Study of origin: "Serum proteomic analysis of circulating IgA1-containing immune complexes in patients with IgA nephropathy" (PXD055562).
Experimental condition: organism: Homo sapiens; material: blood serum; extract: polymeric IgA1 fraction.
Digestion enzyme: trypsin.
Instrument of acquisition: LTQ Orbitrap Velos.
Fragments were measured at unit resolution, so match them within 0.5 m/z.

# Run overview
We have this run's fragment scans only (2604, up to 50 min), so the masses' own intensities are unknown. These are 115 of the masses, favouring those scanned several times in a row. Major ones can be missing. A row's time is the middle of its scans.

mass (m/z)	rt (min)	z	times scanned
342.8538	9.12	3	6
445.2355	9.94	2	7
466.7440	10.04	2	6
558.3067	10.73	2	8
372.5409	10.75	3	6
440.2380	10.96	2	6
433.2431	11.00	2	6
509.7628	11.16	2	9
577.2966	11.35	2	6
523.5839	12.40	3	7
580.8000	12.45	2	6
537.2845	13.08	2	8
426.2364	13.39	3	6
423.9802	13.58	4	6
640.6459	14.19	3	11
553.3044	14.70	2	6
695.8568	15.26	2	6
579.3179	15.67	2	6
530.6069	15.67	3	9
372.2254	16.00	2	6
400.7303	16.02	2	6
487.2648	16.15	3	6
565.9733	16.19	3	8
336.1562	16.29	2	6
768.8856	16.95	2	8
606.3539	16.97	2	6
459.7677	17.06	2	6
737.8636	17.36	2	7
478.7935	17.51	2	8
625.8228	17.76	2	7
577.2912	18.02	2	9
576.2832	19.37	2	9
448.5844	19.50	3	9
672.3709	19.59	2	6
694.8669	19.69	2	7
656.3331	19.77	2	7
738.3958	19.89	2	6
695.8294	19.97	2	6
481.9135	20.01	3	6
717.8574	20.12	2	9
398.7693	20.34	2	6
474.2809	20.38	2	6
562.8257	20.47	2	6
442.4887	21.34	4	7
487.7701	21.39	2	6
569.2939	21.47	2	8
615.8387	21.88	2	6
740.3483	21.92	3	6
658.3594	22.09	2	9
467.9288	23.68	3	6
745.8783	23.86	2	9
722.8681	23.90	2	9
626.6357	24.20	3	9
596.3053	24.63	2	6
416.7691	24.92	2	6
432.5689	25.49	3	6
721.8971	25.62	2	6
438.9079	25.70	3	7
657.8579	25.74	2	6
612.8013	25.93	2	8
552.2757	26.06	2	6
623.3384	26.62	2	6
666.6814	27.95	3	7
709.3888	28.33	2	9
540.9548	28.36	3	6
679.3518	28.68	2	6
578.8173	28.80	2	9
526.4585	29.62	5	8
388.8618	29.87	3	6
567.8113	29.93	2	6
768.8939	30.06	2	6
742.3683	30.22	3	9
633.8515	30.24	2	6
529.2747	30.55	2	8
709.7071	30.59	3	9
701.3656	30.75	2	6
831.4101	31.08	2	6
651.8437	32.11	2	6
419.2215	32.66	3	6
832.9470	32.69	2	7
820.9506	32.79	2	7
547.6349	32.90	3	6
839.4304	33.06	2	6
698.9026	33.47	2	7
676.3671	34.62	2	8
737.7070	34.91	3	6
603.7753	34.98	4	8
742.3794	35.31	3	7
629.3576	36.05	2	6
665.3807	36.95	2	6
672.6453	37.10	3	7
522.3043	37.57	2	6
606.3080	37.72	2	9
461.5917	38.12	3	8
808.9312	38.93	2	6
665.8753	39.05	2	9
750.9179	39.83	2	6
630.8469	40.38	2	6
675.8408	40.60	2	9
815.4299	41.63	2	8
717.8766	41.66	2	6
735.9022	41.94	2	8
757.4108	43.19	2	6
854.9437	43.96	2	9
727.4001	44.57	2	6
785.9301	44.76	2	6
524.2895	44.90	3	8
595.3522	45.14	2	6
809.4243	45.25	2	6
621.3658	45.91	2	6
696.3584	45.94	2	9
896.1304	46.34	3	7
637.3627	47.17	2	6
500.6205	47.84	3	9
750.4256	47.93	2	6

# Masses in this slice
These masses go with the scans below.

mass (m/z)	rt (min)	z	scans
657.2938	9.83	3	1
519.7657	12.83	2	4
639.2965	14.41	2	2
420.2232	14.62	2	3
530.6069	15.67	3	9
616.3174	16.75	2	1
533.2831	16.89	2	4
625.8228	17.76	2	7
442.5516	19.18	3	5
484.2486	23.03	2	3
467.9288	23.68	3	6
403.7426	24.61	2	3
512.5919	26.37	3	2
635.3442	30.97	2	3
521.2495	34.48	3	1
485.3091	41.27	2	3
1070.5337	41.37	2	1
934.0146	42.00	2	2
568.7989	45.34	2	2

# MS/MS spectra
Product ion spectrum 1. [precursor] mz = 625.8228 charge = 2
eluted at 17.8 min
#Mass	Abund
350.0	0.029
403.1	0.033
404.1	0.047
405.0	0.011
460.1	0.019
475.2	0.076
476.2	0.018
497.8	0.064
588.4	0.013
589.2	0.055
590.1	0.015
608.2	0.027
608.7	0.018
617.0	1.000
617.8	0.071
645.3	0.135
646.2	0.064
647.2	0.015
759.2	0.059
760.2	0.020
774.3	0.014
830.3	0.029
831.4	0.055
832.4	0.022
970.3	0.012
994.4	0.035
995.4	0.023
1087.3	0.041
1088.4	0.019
Peak assignments:
  404.1 y4
  475.2 y5 +A
  645.3 y7 +GI
  831.4 y9 +GE
  994.4 y10 +Y
  497.8 y10^2
  403.1 b3-NH3
  460.1 b4-NH3
  589.2 b5-NH3
  759.2 b7-NH3
  830.3 b8-NH3
  1087.3 b11-NH3
  617.0 prec-H2O^2
  405.0 y4 isotope
  476.2 y5 isotope
  590.1 b5-NH3 isotope
  760.2 b7-NH3 isotope
  832.4 y9 isotope
  995.4 y10 isotope
  1088.4 b11-NH3 isotope
Matches:
1. QQYGEGIASAVK, firm, 99%

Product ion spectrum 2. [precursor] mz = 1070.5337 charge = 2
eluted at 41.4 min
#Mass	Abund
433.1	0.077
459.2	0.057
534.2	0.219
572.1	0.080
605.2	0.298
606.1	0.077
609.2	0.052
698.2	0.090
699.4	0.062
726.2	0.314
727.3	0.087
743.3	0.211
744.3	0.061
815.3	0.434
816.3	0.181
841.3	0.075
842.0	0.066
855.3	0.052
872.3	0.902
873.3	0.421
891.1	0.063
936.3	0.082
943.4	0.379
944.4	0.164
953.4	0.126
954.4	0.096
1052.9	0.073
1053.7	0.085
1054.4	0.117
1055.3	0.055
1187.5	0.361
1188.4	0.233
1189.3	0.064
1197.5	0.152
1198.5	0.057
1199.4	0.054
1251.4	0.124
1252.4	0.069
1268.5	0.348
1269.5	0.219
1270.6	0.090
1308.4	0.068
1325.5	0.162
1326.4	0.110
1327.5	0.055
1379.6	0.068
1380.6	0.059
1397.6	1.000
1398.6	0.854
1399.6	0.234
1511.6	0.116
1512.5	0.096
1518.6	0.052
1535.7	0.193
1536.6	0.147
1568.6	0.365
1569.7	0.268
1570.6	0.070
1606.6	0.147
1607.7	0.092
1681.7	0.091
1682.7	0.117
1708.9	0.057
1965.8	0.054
Peak assignments:
  433.1 y3 +EER
  534.2 y4 +T
  605.2 y5 +A
  815.3 y7 +PI
  872.3 y8 +G
  943.4 y9 +A
  1187.5 y11 +DE
  1397.6 y13 +PI
  1511.6 y14 +N
  1568.6 y15 +G
  1681.7 y16 +L
  841.3 y16^2
  891.1 y17^2 +V
  459.2 b4
  572.1 b5 +L
  743.3 b7 +GN
  953.4 b9 +PI
  1197.5 b11 +DE
  1268.5 b12 +A
  1325.5 b13 +G
  1535.7 b15 +PI
  1606.6 b16 +A
  1965.8 b19 +TEE
  855.3 y8-NH3
  1054.4 y10-H2O
  1379.6 y13-H2O
  726.2 b7-NH3
  936.3 b9-NH3
  1251.4 b12-NH3
  1308.4 b13-NH3
  1518.6 b15-NH3
  606.1 y5 isotope
  727.3 b7-NH3 isotope
  744.3 b7 isotope
  816.3 y7 isotope
  873.3 y8 isotope
  944.4 y9 isotope
  954.4 b9 isotope
  1188.4 y11 isotope
  1198.5 b11 isotope
  1252.4 b12-NH3 isotope
  1269.5 b12 isotope
  1326.4 b13 isotope
  1398.6 y13 isotope
  1512.5 y14 isotope
  1536.6 b15 isotope
  1569.7 y15 isotope
  1607.7 b16 isotope
  1682.7 y16 isotope
Matches:
1. IMDVLGNPIDEAGPIATEER, firm, 99%

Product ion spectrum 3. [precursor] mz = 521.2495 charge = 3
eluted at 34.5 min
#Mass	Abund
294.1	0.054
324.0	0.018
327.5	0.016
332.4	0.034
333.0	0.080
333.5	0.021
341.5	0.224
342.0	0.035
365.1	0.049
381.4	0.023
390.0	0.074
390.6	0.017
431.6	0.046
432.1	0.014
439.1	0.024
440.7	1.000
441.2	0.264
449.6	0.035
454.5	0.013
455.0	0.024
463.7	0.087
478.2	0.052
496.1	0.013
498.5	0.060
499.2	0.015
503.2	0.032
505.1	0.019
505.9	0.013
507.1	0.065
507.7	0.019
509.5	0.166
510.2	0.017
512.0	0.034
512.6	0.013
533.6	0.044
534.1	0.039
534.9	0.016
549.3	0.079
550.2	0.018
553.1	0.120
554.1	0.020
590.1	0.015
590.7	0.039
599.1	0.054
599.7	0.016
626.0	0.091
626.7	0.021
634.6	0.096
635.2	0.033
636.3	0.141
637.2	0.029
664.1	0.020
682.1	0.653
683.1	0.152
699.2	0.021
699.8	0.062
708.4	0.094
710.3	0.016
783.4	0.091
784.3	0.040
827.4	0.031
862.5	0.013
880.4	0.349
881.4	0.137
Peak assignments:
  294.1 y2 +FK
  365.1 y3 +A
  478.2 y4 +L
  549.3 y5 +A
  636.3 y6 +S
  783.4 y7 +F
  880.4 y8 +P
  440.7 y8^2
  439.1 b4
  553.1 b5 +N
  682.1 b6 +E
  341.5 b6^2
  390.0 b7^2 +P
  463.7 b8^2 +F
  507.1 b9^2 +S
  599.1 b11^2 +AL
  634.6 b12^2 +A
  708.4 b13^2 +F
  664.1 b6-H2O
  550.2 y5 isotope
  554.1 b5 isotope
  637.2 y6 isotope
  683.1 b6 isotope
  784.3 y7 isotope
  881.4 y8 isotope
Matches:
1. HADDNEPFSALAFK, firm, 99%

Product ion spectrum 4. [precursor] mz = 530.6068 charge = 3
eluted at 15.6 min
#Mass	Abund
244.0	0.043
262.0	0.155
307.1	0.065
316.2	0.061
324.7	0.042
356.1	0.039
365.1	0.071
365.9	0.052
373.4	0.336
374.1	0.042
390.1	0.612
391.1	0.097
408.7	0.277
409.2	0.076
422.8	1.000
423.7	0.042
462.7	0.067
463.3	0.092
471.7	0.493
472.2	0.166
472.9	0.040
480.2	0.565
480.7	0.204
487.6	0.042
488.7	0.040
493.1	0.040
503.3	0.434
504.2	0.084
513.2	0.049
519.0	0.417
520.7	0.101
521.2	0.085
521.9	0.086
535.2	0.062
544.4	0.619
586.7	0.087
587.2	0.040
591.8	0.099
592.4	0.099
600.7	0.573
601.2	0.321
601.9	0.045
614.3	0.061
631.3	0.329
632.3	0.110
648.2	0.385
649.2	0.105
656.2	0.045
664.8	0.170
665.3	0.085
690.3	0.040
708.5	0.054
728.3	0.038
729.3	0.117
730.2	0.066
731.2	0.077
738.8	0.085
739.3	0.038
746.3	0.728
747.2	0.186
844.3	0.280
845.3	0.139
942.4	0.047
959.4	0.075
Peak assignments:
  262.0 y2 +SR
  390.1 y3 +Q
  503.3 y4 +L
  631.3 y5 +Q
  746.3 y6 +D
  942.4 y8 +PV
  471.7 y8^2
  690.3 y12^2
  738.8 y13^2 +P
  648.2 b6
  324.7 b6^2
  373.4 b7^2 +P
  844.3 b8 +V
  959.4 b9 +D
  480.2 b9^2
  544.4 b10^2 +Q
  600.7 b11^2 +L
  664.8 b12^2 +Q
  708.5 b13^2 +S
  244.0 y2-H2O
  614.3 y5-NH3
  729.3 y6-NH3
  462.7 y8-H2O^2
  307.1 b3-H2O
  591.8 b11-H2O^2
  422.8 b8^2 or y11^3
  391.1 y3 isotope
  504.2 y4 isotope
  632.3 y5 isotope
  649.2 b6 isotope
  730.2 y6-NH3 isotope
  747.2 y6 isotope
Matches:
1. LPNHGEPVDQLQSR, good, 95%

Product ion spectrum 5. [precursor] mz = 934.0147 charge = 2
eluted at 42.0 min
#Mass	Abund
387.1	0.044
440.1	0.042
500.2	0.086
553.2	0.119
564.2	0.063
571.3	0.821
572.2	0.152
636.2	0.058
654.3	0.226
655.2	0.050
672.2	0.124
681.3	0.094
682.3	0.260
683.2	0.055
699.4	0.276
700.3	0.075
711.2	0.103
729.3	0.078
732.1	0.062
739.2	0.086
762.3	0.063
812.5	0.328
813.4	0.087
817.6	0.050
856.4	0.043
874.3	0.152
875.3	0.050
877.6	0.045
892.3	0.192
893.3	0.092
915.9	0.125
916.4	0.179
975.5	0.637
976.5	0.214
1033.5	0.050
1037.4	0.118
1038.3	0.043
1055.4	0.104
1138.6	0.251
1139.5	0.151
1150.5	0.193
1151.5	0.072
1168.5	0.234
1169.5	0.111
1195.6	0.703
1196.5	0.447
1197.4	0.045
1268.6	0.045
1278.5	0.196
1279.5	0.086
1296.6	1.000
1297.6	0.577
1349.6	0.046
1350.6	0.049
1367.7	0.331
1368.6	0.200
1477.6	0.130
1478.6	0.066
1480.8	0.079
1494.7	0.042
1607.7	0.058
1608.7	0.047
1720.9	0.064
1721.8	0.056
Peak assignments:
  571.3 y5
  699.4 y6 +Q
  812.5 y7 +I
  975.5 y8 +Y
  1138.6 y9 +Y
  1195.6 y10 +G
  1296.6 y11 +T
  1367.7 y12 +A
  1480.8 y13 +L
  877.6 y16^2 +TGD
  387.1 b4
  500.2 b5 +L
  672.2 b7 +AT
  729.3 b8 +G
  892.3 b9 +Y
  1055.4 b10 +Y
  1168.5 b11 +I
  1494.7 b14 +QPT
  1607.7 b15 +L
  1720.9 b16 +L
  681.3 y6-H2O
  682.3 y6-NH3
  1349.6 y12-H2O
  1350.6 y12-NH3
  654.3 b7-H2O
  711.2 b8-H2O
  874.3 b9-H2O
  1037.4 b10-H2O
  1150.5 b11-H2O
  1278.5 b12-H2O
  1477.6 b14-NH3
  1268.6 a12
  553.2 b6-H2O or y5-H2O
  572.2 y5 isotope
  683.2 y6-NH3 isotope
  700.3 y6 isotope
  813.4 y7 isotope
  875.3 b9-H2O isotope
  893.3 b9 isotope
  976.5 y8 isotope
  1038.3 b10-H2O isotope
  1139.5 y9 isotope
  1151.5 b11-H2O isotope
  1169.5 b11 isotope
  1196.5 y10 isotope
  1297.6 y11 isotope
  1368.6 y12 isotope
  1478.6 b14-NH3 isotope
  1608.7 b15 isotope
  1721.8 b16 isotope
Matches:
1. LTGDLATGYYIQPTLLK, fair, 80%
2. LEGSLATGYYIQPTLLK, speculative, 20%

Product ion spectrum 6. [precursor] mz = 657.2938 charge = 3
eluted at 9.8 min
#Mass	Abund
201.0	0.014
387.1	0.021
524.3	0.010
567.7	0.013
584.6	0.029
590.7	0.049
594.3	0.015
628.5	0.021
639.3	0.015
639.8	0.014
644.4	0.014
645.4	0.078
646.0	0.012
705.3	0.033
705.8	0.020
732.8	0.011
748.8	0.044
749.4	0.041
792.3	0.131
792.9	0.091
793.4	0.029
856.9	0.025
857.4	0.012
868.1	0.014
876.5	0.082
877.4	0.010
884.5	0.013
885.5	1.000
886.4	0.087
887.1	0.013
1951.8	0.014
Peak assignments:
  594.3 y6
  705.3 y15^2
  748.8 y16^2 +S
  792.3 y17^2 +S
  856.9 y18^2 +E
  885.5 y19^2 +G
  590.7 y19^3
  628.5 y20^3 +I
  201.0 b2 +SI
  387.1 b4 +GE
  876.5 y19-H2O^2
  584.6 y19-H2O^3
Matches:
1. SIGESSSSTSAHSSASGSTSR, good, 90%

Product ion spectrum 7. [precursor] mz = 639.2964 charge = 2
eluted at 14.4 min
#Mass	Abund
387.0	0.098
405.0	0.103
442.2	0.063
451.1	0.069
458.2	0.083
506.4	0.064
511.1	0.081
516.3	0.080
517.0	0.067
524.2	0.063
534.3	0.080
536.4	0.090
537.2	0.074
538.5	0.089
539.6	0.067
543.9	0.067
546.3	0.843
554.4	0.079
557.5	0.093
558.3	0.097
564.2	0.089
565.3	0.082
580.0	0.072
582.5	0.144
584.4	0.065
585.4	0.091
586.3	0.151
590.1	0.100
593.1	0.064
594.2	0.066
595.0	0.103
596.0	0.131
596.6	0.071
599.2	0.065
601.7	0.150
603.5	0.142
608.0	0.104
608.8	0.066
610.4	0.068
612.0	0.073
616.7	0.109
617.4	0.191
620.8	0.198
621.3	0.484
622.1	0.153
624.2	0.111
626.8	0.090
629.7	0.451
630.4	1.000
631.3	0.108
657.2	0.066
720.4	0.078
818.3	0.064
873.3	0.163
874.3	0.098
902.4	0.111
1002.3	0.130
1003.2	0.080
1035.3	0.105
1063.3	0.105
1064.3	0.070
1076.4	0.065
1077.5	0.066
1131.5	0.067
Peak assignments:
  405.0 y3 +EEK
  621.3 y5 +TD
  720.4 y6 +V
  546.3 y10^2
  558.3 b6
  657.2 b7 +V
  873.3 b9 +TD
  1002.3 b10 +E
  1131.5 b11 +E
  387.0 y3-H2O
  630.4 prec-H2O^2
  874.3 b9 isotope
  1003.2 b10 isotope
Matches:
1. ADAGDKVTDEEK, firm, 99%

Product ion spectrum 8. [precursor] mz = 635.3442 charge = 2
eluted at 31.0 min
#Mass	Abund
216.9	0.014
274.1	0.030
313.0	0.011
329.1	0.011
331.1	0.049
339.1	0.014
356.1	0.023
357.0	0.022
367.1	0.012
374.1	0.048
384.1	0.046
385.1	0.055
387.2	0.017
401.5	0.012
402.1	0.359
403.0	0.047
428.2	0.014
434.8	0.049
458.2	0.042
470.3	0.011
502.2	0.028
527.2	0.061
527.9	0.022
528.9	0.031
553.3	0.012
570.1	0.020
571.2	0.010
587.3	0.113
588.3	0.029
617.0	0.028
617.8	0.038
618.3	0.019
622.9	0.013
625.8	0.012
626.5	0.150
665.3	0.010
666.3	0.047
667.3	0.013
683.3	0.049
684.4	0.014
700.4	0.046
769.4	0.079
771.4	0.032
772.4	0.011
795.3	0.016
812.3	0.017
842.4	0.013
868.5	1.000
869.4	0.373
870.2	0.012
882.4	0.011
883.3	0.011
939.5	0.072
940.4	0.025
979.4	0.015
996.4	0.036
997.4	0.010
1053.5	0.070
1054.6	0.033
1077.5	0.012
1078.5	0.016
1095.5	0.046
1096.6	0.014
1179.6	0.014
Peak assignments:
  274.1 y2 +VR
  387.2 y3 +L
  458.2 y4 +A
  587.3 y5 +E
  700.4 y6 +I
  771.4 y7 +A
  868.5 y8 +P
  434.8 y8^2
  939.5 y9 +A
  1053.5 y10 +N
  527.2 y10^2
  331.1 b3 +TDN
  402.1 b4 +A
  683.3 b7 +PAI
  996.4 b10 +EAL
  1095.5 b11 +V
  384.1 b4-H2O
  385.1 b4-NH3
  666.3 b7-NH3
  374.1 a4
  626.5 prec-H2O^2
  403.0 b4 isotope
  588.3 y5 isotope
  667.3 b7-NH3 isotope
  684.4 b7 isotope
  772.4 y7 isotope
  869.4 y8 isotope
  940.4 y9 isotope
  997.4 b10 isotope
  1054.6 y10 isotope
  1096.6 b11 isotope
Matches:
1. TDNAPAIEALVR, firm, 99%

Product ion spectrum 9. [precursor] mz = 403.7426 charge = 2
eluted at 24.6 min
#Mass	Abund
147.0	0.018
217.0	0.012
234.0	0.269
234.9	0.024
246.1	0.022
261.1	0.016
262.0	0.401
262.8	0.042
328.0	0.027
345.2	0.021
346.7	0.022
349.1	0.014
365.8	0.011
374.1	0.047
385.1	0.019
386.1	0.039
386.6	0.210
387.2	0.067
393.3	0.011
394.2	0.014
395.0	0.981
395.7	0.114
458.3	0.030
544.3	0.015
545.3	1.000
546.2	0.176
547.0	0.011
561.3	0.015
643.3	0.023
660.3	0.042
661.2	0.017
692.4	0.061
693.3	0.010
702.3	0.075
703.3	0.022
Peak assignments:
  246.1 y2 +VK
  345.2 y3 +V
  458.3 y4 +L
  545.3 y5 +S
  692.4 y6 +F
  346.7 y6^2
  262.0 b2 +NF
  561.3 b5 +SLV
  660.3 b6 +V
  643.3 b6-NH3
  234.0 a2
  395.0 prec-H2O^2
  395.7 prec-NH3^2
  546.2 y5 isotope
  661.2 b6 isotope
  693.3 y6 isotope
Matches:
1. NFSLVVK, firm, 99%

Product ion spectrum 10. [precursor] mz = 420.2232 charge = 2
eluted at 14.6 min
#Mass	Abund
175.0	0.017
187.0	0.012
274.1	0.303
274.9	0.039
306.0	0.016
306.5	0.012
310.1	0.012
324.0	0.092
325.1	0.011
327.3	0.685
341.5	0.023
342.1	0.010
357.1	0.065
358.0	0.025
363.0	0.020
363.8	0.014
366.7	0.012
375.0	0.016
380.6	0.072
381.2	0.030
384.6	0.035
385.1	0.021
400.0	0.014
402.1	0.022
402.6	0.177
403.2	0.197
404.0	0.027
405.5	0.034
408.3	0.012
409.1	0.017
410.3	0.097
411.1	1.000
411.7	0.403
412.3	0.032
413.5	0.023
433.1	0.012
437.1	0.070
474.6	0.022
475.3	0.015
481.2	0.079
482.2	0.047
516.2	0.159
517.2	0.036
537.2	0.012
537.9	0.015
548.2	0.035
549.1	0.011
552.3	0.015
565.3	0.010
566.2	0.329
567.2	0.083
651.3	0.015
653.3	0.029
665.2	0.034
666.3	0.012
Peak assignments:
  274.1 y2 +VR
  403.2 y3 +E
  516.2 y4 +I
  653.3 y5 +H
  327.3 y5^2
  384.6 y6^2 +D
  324.0 b3 +ADH
  437.1 b4 +I
  566.2 b5 +E
  665.2 b6 +V
  385.1 y3-H2O
  548.2 b5-H2O
  411.1 prec-H2O^2
  404.0 y3 isotope
  517.2 y4 isotope
  549.1 b5-H2O isotope
  567.2 b5 isotope
  666.3 b6 isotope
Matches:
1. ADHIEVR, firm, 99%

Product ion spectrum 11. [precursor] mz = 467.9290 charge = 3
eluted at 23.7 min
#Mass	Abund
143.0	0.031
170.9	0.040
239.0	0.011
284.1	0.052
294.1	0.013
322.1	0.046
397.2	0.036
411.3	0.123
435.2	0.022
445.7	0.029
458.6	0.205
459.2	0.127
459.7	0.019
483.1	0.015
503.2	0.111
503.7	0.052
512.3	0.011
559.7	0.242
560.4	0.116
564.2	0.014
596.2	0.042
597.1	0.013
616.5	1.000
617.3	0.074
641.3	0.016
Peak assignments:
  560.4 y5
  445.7 y9^2
  503.2 y10^2 +D
  559.7 y11^2 +L
  616.5 y12^2 +L
  411.3 y12^3
  170.9 b2 +GI
  284.1 b3 +L
  397.2 b4 +L
  512.3 b5 +D
Matches:
1. GILLDGSSVAGEKR, fair, 80%
2. GILLDGSSIAGDKR, speculative, 10%

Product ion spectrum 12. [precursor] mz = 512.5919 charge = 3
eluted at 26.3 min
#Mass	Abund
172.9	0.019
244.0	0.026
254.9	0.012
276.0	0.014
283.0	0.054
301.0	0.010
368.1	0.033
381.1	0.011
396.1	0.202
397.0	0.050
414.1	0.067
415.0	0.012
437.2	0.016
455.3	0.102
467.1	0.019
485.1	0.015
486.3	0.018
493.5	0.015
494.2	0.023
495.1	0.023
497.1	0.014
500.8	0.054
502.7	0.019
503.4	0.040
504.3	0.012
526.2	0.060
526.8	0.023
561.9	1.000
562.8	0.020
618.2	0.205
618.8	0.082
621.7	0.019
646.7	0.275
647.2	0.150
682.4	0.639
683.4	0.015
Peak assignments:
  526.2 y8^2
  561.9 y9^2 +A
  618.2 y10^2 +L
  646.7 y11^2 +G
  682.4 y12^2 +A
  455.3 y12^3
  244.0 b3 +GDA
  414.1 b5 +GL
  283.0 b4-H2O
  396.1 b5-H2O
  397.0 b5-H2O isotope
  415.0 b5 isotope
Matches:
1. GDAGLAEEIKFEEK, firm, 99%

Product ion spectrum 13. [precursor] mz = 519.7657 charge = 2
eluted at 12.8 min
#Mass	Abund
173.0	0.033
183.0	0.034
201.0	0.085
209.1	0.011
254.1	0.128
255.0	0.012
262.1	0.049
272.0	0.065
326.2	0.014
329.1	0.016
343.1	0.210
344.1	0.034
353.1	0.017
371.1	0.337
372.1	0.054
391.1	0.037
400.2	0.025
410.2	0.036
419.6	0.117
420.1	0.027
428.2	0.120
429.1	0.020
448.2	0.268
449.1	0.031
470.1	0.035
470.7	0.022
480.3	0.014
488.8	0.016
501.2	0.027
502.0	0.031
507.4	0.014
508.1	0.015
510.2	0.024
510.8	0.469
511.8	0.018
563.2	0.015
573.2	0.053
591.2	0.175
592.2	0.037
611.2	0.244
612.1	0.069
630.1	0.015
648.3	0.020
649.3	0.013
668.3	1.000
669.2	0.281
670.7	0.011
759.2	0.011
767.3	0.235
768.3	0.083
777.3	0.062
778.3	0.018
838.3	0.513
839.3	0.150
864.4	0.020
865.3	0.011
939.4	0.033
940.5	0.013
Peak assignments:
  262.1 y2 +SR
  391.1 y3 +E
  448.2 y4 +G
  611.2 y5 +Y
  668.3 y6 +G
  767.3 y7 +V
  838.3 y8 +A
  419.6 y8^2
  939.4 y9 +T
  470.1 y9^2
  201.0 b2 +VT
  272.0 b3 +A
  371.1 b4 +V
  428.2 b5 +G
  591.2 b6 +Y
  648.3 b7 +G
  777.3 b8 +E
  864.4 b9 +S
  183.0 b2-H2O
  254.1 b3-H2O
  410.2 b5-H2O
  573.2 b6-H2O
  173.0 a2
  343.1 a4
  400.2 a5
  510.8 prec-H2O^2
  372.1 b4 isotope
  429.1 b5 isotope
  449.1 y4 isotope
  592.2 b6 isotope
  612.1 y5 isotope
  669.2 y6 isotope
  768.3 y7 isotope
  778.3 b8 isotope
  839.3 y8 isotope
  865.3 b9 isotope
  940.5 y9 isotope
Matches:
1. VTAVGYGESR, firm, 99%

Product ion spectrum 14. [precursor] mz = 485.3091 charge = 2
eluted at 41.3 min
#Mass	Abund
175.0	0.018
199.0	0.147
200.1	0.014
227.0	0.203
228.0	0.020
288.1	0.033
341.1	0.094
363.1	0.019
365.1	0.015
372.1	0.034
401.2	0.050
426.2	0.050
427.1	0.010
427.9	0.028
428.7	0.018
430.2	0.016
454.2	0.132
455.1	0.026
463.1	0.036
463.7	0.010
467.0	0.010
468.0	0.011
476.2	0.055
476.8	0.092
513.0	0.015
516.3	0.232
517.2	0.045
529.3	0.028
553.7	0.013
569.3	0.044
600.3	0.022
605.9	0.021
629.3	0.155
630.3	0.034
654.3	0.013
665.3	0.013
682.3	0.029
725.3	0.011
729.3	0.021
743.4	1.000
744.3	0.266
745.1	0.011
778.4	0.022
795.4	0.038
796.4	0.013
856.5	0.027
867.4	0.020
Peak assignments:
  288.1 y2 +LR
  401.2 y3 +L
  516.3 y4 +D
  629.3 y5 +I
  743.4 y6 +N
  372.1 y6^2
  856.5 y7 +L
  227.0 b2 +LL
  341.1 b3 +N
  454.2 b4 +I
  569.3 b5 +D
  682.3 b6 +L
  795.4 b7 +L
  778.4 b7-NH3
  199.0 a2
  426.2 a4
  476.2 prec-H2O^2
  455.1 b4 isotope
  517.2 y4 isotope
  630.3 y5 isotope
  744.3 y6 isotope
  796.4 b7 isotope
Matches:
1. LLNIDLLR, firm, 99%

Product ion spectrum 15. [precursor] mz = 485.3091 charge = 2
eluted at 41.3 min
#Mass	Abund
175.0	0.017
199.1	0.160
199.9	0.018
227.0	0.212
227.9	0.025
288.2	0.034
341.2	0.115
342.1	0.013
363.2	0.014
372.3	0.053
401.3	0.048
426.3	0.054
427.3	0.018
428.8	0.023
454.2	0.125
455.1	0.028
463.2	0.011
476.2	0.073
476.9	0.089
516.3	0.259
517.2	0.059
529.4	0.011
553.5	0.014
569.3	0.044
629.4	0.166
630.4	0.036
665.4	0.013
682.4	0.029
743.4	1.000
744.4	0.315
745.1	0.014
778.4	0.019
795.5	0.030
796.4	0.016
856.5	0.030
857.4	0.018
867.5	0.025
The same precursor as scan 14 and at about the same time. The peaks in common include scan 14's b7, y2, y3, y4, y5, y6, y6^2 and y7.
Peak assignments:
  288.2 y2 +LR
  401.3 y3 +L
  516.3 y4 +D
  629.4 y5 +I
  743.4 y6 +N
  372.3 y6^2
  856.5 y7 +L
  428.8 y7^2
  227.0 b2 +LL
  341.2 b3 +N
  454.2 b4 +I
  569.3 b5 +D
  682.4 b6 +L
  795.5 b7 +L
  665.4 b6-NH3
  199.1 a2
  426.3 a4
  476.2 prec-H2O^2
  455.1 b4 isotope
  517.2 y4 isotope
  630.4 y5 isotope
  744.4 y6 isotope
  796.4 b7 isotope
  857.4 y7 isotope
Matches:
1. LLNIDLLR, firm, 99%

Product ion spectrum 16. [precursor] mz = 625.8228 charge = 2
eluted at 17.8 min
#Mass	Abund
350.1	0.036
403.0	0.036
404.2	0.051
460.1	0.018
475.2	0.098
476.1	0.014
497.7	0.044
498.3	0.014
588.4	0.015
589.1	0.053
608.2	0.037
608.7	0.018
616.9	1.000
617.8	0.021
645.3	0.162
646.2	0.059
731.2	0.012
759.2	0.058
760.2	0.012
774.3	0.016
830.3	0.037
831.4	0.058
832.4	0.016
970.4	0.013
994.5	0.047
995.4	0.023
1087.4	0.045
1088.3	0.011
Same precursor as scan 1 and at about the same time. The peaks in common include that scan's y4, y5, y7, y9, y10 and y10^2.
Peak assignments:
  404.2 y4
  475.2 y5 +A
  645.3 y7 +GI
  831.4 y9 +GE
  994.5 y10 +Y
  497.7 y10^2
  403.0 b3-NH3
  460.1 b4-NH3
  589.1 b5-NH3
  759.2 b7-NH3
  830.3 b8-NH3
  1087.4 b11-NH3
  616.9 prec-H2O^2
  476.1 y5 isotope
  760.2 b7-NH3 isotope
  832.4 y9 isotope
  995.4 y10 isotope
  1088.3 b11-NH3 isotope
Matches:
1. QQYGEGIASAVK, firm, 99%

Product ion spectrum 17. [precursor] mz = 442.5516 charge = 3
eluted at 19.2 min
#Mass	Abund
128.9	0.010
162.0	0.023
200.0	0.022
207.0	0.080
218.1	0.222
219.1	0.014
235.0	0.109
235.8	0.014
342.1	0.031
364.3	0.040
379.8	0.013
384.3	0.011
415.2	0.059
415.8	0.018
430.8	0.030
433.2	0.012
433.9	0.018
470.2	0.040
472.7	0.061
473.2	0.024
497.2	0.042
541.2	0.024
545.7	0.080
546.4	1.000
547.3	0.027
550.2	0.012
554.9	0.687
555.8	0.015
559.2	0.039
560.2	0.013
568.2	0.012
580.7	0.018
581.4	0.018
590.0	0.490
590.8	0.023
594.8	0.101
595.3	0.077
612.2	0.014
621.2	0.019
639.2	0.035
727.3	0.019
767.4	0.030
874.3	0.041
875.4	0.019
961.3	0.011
Peak assignments:
  218.1 y2 +AK
  559.2 y5 +PED
  415.2 y8^2 +AAK
  472.7 y9^2 +D
  546.4 y10^2 +F
  590.0 y11^2 +S
  235.0 b2 +FS
  568.2 b5 +FDA
  639.2 b6 +A
  767.4 b7 +K
  554.9 b10^2 +PED
  200.0 y2-H2O
  541.2 y5-H2O
  545.7 b10-H2O^2
  207.0 a2
  560.2 y5 isotope
Matches:
1. FSFDAAKPEDAK, firm, 99%

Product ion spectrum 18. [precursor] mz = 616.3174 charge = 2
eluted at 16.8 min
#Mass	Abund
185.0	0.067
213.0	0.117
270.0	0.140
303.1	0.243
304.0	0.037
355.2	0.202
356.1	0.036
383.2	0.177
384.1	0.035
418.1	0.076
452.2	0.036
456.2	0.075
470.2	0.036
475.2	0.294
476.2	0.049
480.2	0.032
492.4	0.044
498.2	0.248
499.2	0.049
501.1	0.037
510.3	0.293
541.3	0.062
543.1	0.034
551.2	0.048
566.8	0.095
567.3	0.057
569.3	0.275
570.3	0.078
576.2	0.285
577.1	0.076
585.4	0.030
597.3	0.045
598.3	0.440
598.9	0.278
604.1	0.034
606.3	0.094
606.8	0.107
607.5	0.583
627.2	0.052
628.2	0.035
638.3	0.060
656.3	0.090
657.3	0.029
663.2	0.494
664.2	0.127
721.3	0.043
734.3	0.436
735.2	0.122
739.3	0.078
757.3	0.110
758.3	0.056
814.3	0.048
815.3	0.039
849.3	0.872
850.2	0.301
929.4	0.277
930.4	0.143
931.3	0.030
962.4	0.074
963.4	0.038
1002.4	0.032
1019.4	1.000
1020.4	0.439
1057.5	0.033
Peak assignments:
  303.1 y2 +QR
  418.1 y3 +D
  475.2 y4 +G
  576.2 y5 +T
  663.2 y6 +S
  734.3 y7 +A
  849.3 y8 +D
  962.4 y9 +L
  1019.4 y10 +G
  510.3 y10^2
  566.8 y11^2 +I
  213.0 b2 +VI
  270.0 b3 +G
  383.2 b4 +L
  498.2 b5 +D
  569.3 b6 +A
  656.3 b7 +S
  757.3 b8 +T
  814.3 b9 +G
  929.4 b10 +D
  1057.5 b11 +Q
  1002.4 y10-NH3
  480.2 b5-H2O
  551.2 b6-H2O
  638.3 b7-H2O
  739.3 b8-H2O
  185.0 a2
  355.2 a4
  470.2 a5
  541.3 a6
  607.5 prec-H2O^2
  384.1 b4 isotope
  476.2 y4 isotope
  499.2 b5 isotope
  570.3 b6 isotope
  577.1 y5 isotope
  657.3 b7 isotope
  664.2 y6 isotope
  735.2 y7 isotope
  758.3 b8 isotope
  850.2 y8 isotope
  930.4 b10 isotope
  963.4 y9 isotope
  1020.4 y10 isotope
Matches:
1. VIGLDASTGDQR, firm, 99%

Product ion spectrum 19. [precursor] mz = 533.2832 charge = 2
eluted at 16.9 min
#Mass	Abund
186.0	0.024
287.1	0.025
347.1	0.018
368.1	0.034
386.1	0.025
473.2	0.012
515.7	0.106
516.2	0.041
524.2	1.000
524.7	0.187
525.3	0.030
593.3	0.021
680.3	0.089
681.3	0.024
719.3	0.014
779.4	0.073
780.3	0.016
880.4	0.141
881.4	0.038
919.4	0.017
Peak assignments:
  347.1 y3 +AEK
  593.3 y5 +FV
  680.3 y6 +S
  779.4 y7 +V
  880.4 y8 +T
  186.0 b2 +GQ
  287.1 b3 +T
  386.1 b4 +V
  473.2 b5 +S
  719.3 b7 +FV
  919.4 b9 +AE
  368.1 b4-H2O
  524.2 prec-H2O^2
  681.3 y6 isotope
  780.3 y7 isotope
  881.4 y8 isotope
Matches:
1. GQTVSFVAEK, firm, 99%

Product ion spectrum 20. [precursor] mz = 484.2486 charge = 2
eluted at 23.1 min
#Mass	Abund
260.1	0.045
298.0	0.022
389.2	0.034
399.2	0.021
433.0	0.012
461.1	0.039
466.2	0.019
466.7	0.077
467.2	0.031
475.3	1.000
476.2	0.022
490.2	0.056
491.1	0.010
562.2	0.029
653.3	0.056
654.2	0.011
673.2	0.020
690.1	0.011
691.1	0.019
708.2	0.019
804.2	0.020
Peak assignments:
  260.1 y2 +IK
  389.2 y3 +E
  490.2 y4 +T
  653.3 y5 +Y
  708.2 b5
  298.0 b2-NH3
  461.1 b3-NH3
  562.2 b4-NH3
  804.2 b6-NH3
  475.3 prec-H2O^2
  491.1 y4 isotope
  654.2 y5 isotope
Matches:
1. QWYTEIK, good, 95%

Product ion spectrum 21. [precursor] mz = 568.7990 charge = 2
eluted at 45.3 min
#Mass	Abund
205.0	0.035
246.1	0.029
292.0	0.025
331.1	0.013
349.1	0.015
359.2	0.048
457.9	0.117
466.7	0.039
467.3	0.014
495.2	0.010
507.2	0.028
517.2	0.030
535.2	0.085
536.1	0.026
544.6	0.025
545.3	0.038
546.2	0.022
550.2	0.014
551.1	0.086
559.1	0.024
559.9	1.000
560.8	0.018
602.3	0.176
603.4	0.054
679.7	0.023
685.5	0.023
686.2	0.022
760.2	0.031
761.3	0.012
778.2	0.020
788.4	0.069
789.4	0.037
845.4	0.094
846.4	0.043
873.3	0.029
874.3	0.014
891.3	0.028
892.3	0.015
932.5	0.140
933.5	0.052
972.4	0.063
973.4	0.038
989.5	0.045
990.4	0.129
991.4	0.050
Peak assignments:
  246.1 y2 +VK
  359.2 y3 +L
  545.3 y4 +W
  602.3 y5 +G
  788.4 y6 +W
  845.4 y7 +G
  932.5 y8 +S
  466.7 y8^2
  989.5 y9 +G
  205.0 b2 +FG
  292.0 b3 +S
  349.1 b4 +G
  535.2 b5 +W
  778.2 b7 +GW
  891.3 b8 +L
  990.4 b9 +V
  457.9 y8-H2O^2
  331.1 b4-H2O
  517.2 b5-H2O
  760.2 b7-H2O
  873.3 b8-H2O
  507.2 a5
  559.9 prec-H2O^2
  536.1 b5 isotope
  603.4 y5 isotope
  789.4 y6 isotope
  846.4 y7 isotope
  892.3 b8 isotope
  933.5 y8 isotope
  991.4 b9 isotope
Matches:
1. FGSGWGWLVK, firm, 99%

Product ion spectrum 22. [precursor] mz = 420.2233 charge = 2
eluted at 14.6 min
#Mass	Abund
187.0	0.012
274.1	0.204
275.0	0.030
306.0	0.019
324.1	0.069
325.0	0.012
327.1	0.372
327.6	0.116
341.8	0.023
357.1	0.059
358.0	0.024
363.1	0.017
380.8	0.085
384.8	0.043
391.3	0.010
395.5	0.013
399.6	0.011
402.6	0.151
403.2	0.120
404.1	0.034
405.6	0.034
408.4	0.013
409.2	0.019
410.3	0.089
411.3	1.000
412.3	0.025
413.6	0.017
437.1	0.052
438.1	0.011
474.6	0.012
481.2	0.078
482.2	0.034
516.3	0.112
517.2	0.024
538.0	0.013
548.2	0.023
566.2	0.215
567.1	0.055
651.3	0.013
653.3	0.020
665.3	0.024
Same precursor as scan 10 and at about the same time. Recurring here: that scan's b5, b6, y2, y3, y4, y5, y5^2 and y6^2.
Peak assignments:
  274.1 y2 +VR
  403.2 y3 +E
  516.3 y4 +I
  653.3 y5 +H
  327.1 y5^2
  384.8 y6^2 +D
  324.1 b3 +ADH
  437.1 b4 +I
  566.2 b5 +E
  665.3 b6 +V
  548.2 b5-H2O
  411.3 prec-H2O^2
  404.1 y3 isotope
  438.1 b4 isotope
  517.2 y4 isotope
  567.1 b5 isotope
Matches:
1. ADHIEVR, firm, 99%

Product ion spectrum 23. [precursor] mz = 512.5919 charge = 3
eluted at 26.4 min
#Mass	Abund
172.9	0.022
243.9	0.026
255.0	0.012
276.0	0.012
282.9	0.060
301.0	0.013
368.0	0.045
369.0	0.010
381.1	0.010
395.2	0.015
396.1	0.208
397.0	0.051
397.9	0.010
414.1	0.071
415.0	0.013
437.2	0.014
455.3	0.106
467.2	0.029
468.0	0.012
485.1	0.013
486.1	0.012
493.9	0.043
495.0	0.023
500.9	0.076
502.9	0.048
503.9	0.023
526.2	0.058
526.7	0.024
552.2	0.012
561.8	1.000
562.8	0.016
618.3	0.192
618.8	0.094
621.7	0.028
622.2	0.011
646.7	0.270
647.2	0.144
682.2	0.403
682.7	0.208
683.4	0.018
Same precursor as scan 12 and at about the same time. Recurring here: that scan's b3, b5, y8^2, y9^2, y10^2, y11^2, y12^2 and y12^3.
Peak assignments:
  526.2 y8^2
  561.8 y9^2 +A
  618.3 y10^2 +L
  646.7 y11^2 +G
  682.2 y12^2 +A
  455.3 y12^3
  172.9 b2 +GD
  243.9 b3 +A
  414.1 b5 +GL
  282.9 b4-H2O
  396.1 b5-H2O
  467.2 b6-H2O
  621.7 b12-H2O^2
  397.0 b5-H2O isotope
  415.0 b5 isotope
Matches:
1. GDAGLAEEIKFEEK, firm, 99%

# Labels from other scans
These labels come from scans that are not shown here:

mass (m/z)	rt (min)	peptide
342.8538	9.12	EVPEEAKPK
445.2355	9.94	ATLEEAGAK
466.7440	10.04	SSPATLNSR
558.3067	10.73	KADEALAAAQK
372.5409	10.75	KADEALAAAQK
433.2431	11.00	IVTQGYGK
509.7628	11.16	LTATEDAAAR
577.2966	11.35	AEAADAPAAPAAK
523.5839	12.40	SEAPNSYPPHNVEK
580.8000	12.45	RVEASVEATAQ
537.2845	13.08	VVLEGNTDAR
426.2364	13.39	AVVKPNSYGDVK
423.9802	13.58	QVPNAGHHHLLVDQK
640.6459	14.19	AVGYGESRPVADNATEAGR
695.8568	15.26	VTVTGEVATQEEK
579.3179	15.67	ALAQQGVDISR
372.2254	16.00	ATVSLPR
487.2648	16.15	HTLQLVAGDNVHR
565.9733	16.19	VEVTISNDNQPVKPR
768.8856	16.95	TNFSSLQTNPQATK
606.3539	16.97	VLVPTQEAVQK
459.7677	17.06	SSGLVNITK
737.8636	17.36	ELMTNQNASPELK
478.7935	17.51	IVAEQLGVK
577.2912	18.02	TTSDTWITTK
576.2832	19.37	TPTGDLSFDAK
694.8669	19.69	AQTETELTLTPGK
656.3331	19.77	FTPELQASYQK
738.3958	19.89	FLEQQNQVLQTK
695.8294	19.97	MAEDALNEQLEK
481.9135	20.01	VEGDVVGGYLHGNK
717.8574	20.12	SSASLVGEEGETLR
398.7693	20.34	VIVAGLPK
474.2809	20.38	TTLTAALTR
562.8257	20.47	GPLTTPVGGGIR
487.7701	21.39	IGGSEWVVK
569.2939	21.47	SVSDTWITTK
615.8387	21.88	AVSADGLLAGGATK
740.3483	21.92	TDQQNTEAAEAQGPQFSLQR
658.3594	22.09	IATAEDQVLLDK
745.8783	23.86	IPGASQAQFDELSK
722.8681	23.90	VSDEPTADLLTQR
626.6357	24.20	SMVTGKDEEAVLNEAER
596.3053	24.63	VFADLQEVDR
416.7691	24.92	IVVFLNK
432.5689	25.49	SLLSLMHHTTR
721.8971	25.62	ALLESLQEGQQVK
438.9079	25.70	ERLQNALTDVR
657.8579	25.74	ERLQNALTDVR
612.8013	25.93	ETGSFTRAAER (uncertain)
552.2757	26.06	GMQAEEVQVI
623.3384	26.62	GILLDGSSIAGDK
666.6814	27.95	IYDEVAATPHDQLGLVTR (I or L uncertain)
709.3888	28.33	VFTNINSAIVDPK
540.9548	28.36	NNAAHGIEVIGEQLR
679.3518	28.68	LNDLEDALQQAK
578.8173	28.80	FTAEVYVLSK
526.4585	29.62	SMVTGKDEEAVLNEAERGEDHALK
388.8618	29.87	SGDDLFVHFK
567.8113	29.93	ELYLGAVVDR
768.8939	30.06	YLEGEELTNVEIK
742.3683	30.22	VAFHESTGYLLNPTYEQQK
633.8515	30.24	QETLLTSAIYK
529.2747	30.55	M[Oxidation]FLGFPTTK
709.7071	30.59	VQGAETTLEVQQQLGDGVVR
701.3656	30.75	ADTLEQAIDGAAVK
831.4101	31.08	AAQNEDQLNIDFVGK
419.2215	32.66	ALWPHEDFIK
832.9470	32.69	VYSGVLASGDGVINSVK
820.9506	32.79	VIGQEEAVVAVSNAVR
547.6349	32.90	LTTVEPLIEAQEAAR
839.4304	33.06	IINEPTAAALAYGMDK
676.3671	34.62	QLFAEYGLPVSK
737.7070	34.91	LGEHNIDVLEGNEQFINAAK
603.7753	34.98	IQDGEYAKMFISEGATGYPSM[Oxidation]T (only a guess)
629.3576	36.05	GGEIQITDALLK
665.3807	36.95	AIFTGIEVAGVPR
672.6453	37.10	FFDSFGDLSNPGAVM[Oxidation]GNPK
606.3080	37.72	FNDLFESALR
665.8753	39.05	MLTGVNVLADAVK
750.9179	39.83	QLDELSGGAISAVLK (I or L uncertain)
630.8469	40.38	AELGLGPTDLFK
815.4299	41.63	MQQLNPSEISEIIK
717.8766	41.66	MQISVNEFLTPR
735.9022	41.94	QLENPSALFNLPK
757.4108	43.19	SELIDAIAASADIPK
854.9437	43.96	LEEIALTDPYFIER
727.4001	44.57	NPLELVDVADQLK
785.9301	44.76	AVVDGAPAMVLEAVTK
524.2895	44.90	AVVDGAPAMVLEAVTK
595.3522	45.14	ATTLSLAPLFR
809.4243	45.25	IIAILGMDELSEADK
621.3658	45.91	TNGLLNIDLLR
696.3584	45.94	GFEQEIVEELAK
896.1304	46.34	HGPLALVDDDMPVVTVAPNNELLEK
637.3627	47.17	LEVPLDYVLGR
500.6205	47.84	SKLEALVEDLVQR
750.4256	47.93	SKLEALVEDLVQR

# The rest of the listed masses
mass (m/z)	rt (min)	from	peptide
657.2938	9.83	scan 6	SIGESSSSTSAHSSASGSTSR
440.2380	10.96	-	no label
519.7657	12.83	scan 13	VTAVGYGESR
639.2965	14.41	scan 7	ADAGDKVTDEEK
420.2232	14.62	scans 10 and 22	ADHIEVR
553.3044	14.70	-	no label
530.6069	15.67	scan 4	LPNHGEPVDQLQSR
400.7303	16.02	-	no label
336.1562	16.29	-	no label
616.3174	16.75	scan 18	VIGLDASTGDQR
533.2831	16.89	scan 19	GQTVSFVAEK
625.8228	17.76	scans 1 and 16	QQYGEGIASAVK
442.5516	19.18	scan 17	FSFDAAKPEDAK
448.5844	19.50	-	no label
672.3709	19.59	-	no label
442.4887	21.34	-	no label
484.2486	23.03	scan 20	QWYTEIK
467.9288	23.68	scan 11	GILLDGSSVAGEKR (uncertain)
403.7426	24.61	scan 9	NFSLVVK
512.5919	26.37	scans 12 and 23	GDAGLAEEIKFEEK
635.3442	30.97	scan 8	TDNAPAIEALVR
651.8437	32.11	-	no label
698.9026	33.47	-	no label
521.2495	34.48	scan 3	HADDNEPFSALAFK
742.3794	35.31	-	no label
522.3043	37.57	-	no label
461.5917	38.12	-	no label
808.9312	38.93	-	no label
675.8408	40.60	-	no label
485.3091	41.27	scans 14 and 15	LLNIDLLR
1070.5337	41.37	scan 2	IMDVLGNPIDEAGPIATEER
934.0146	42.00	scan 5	LTGDLATGYYIQPTLLK (uncertain)
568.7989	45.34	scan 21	FGSGWGWLVK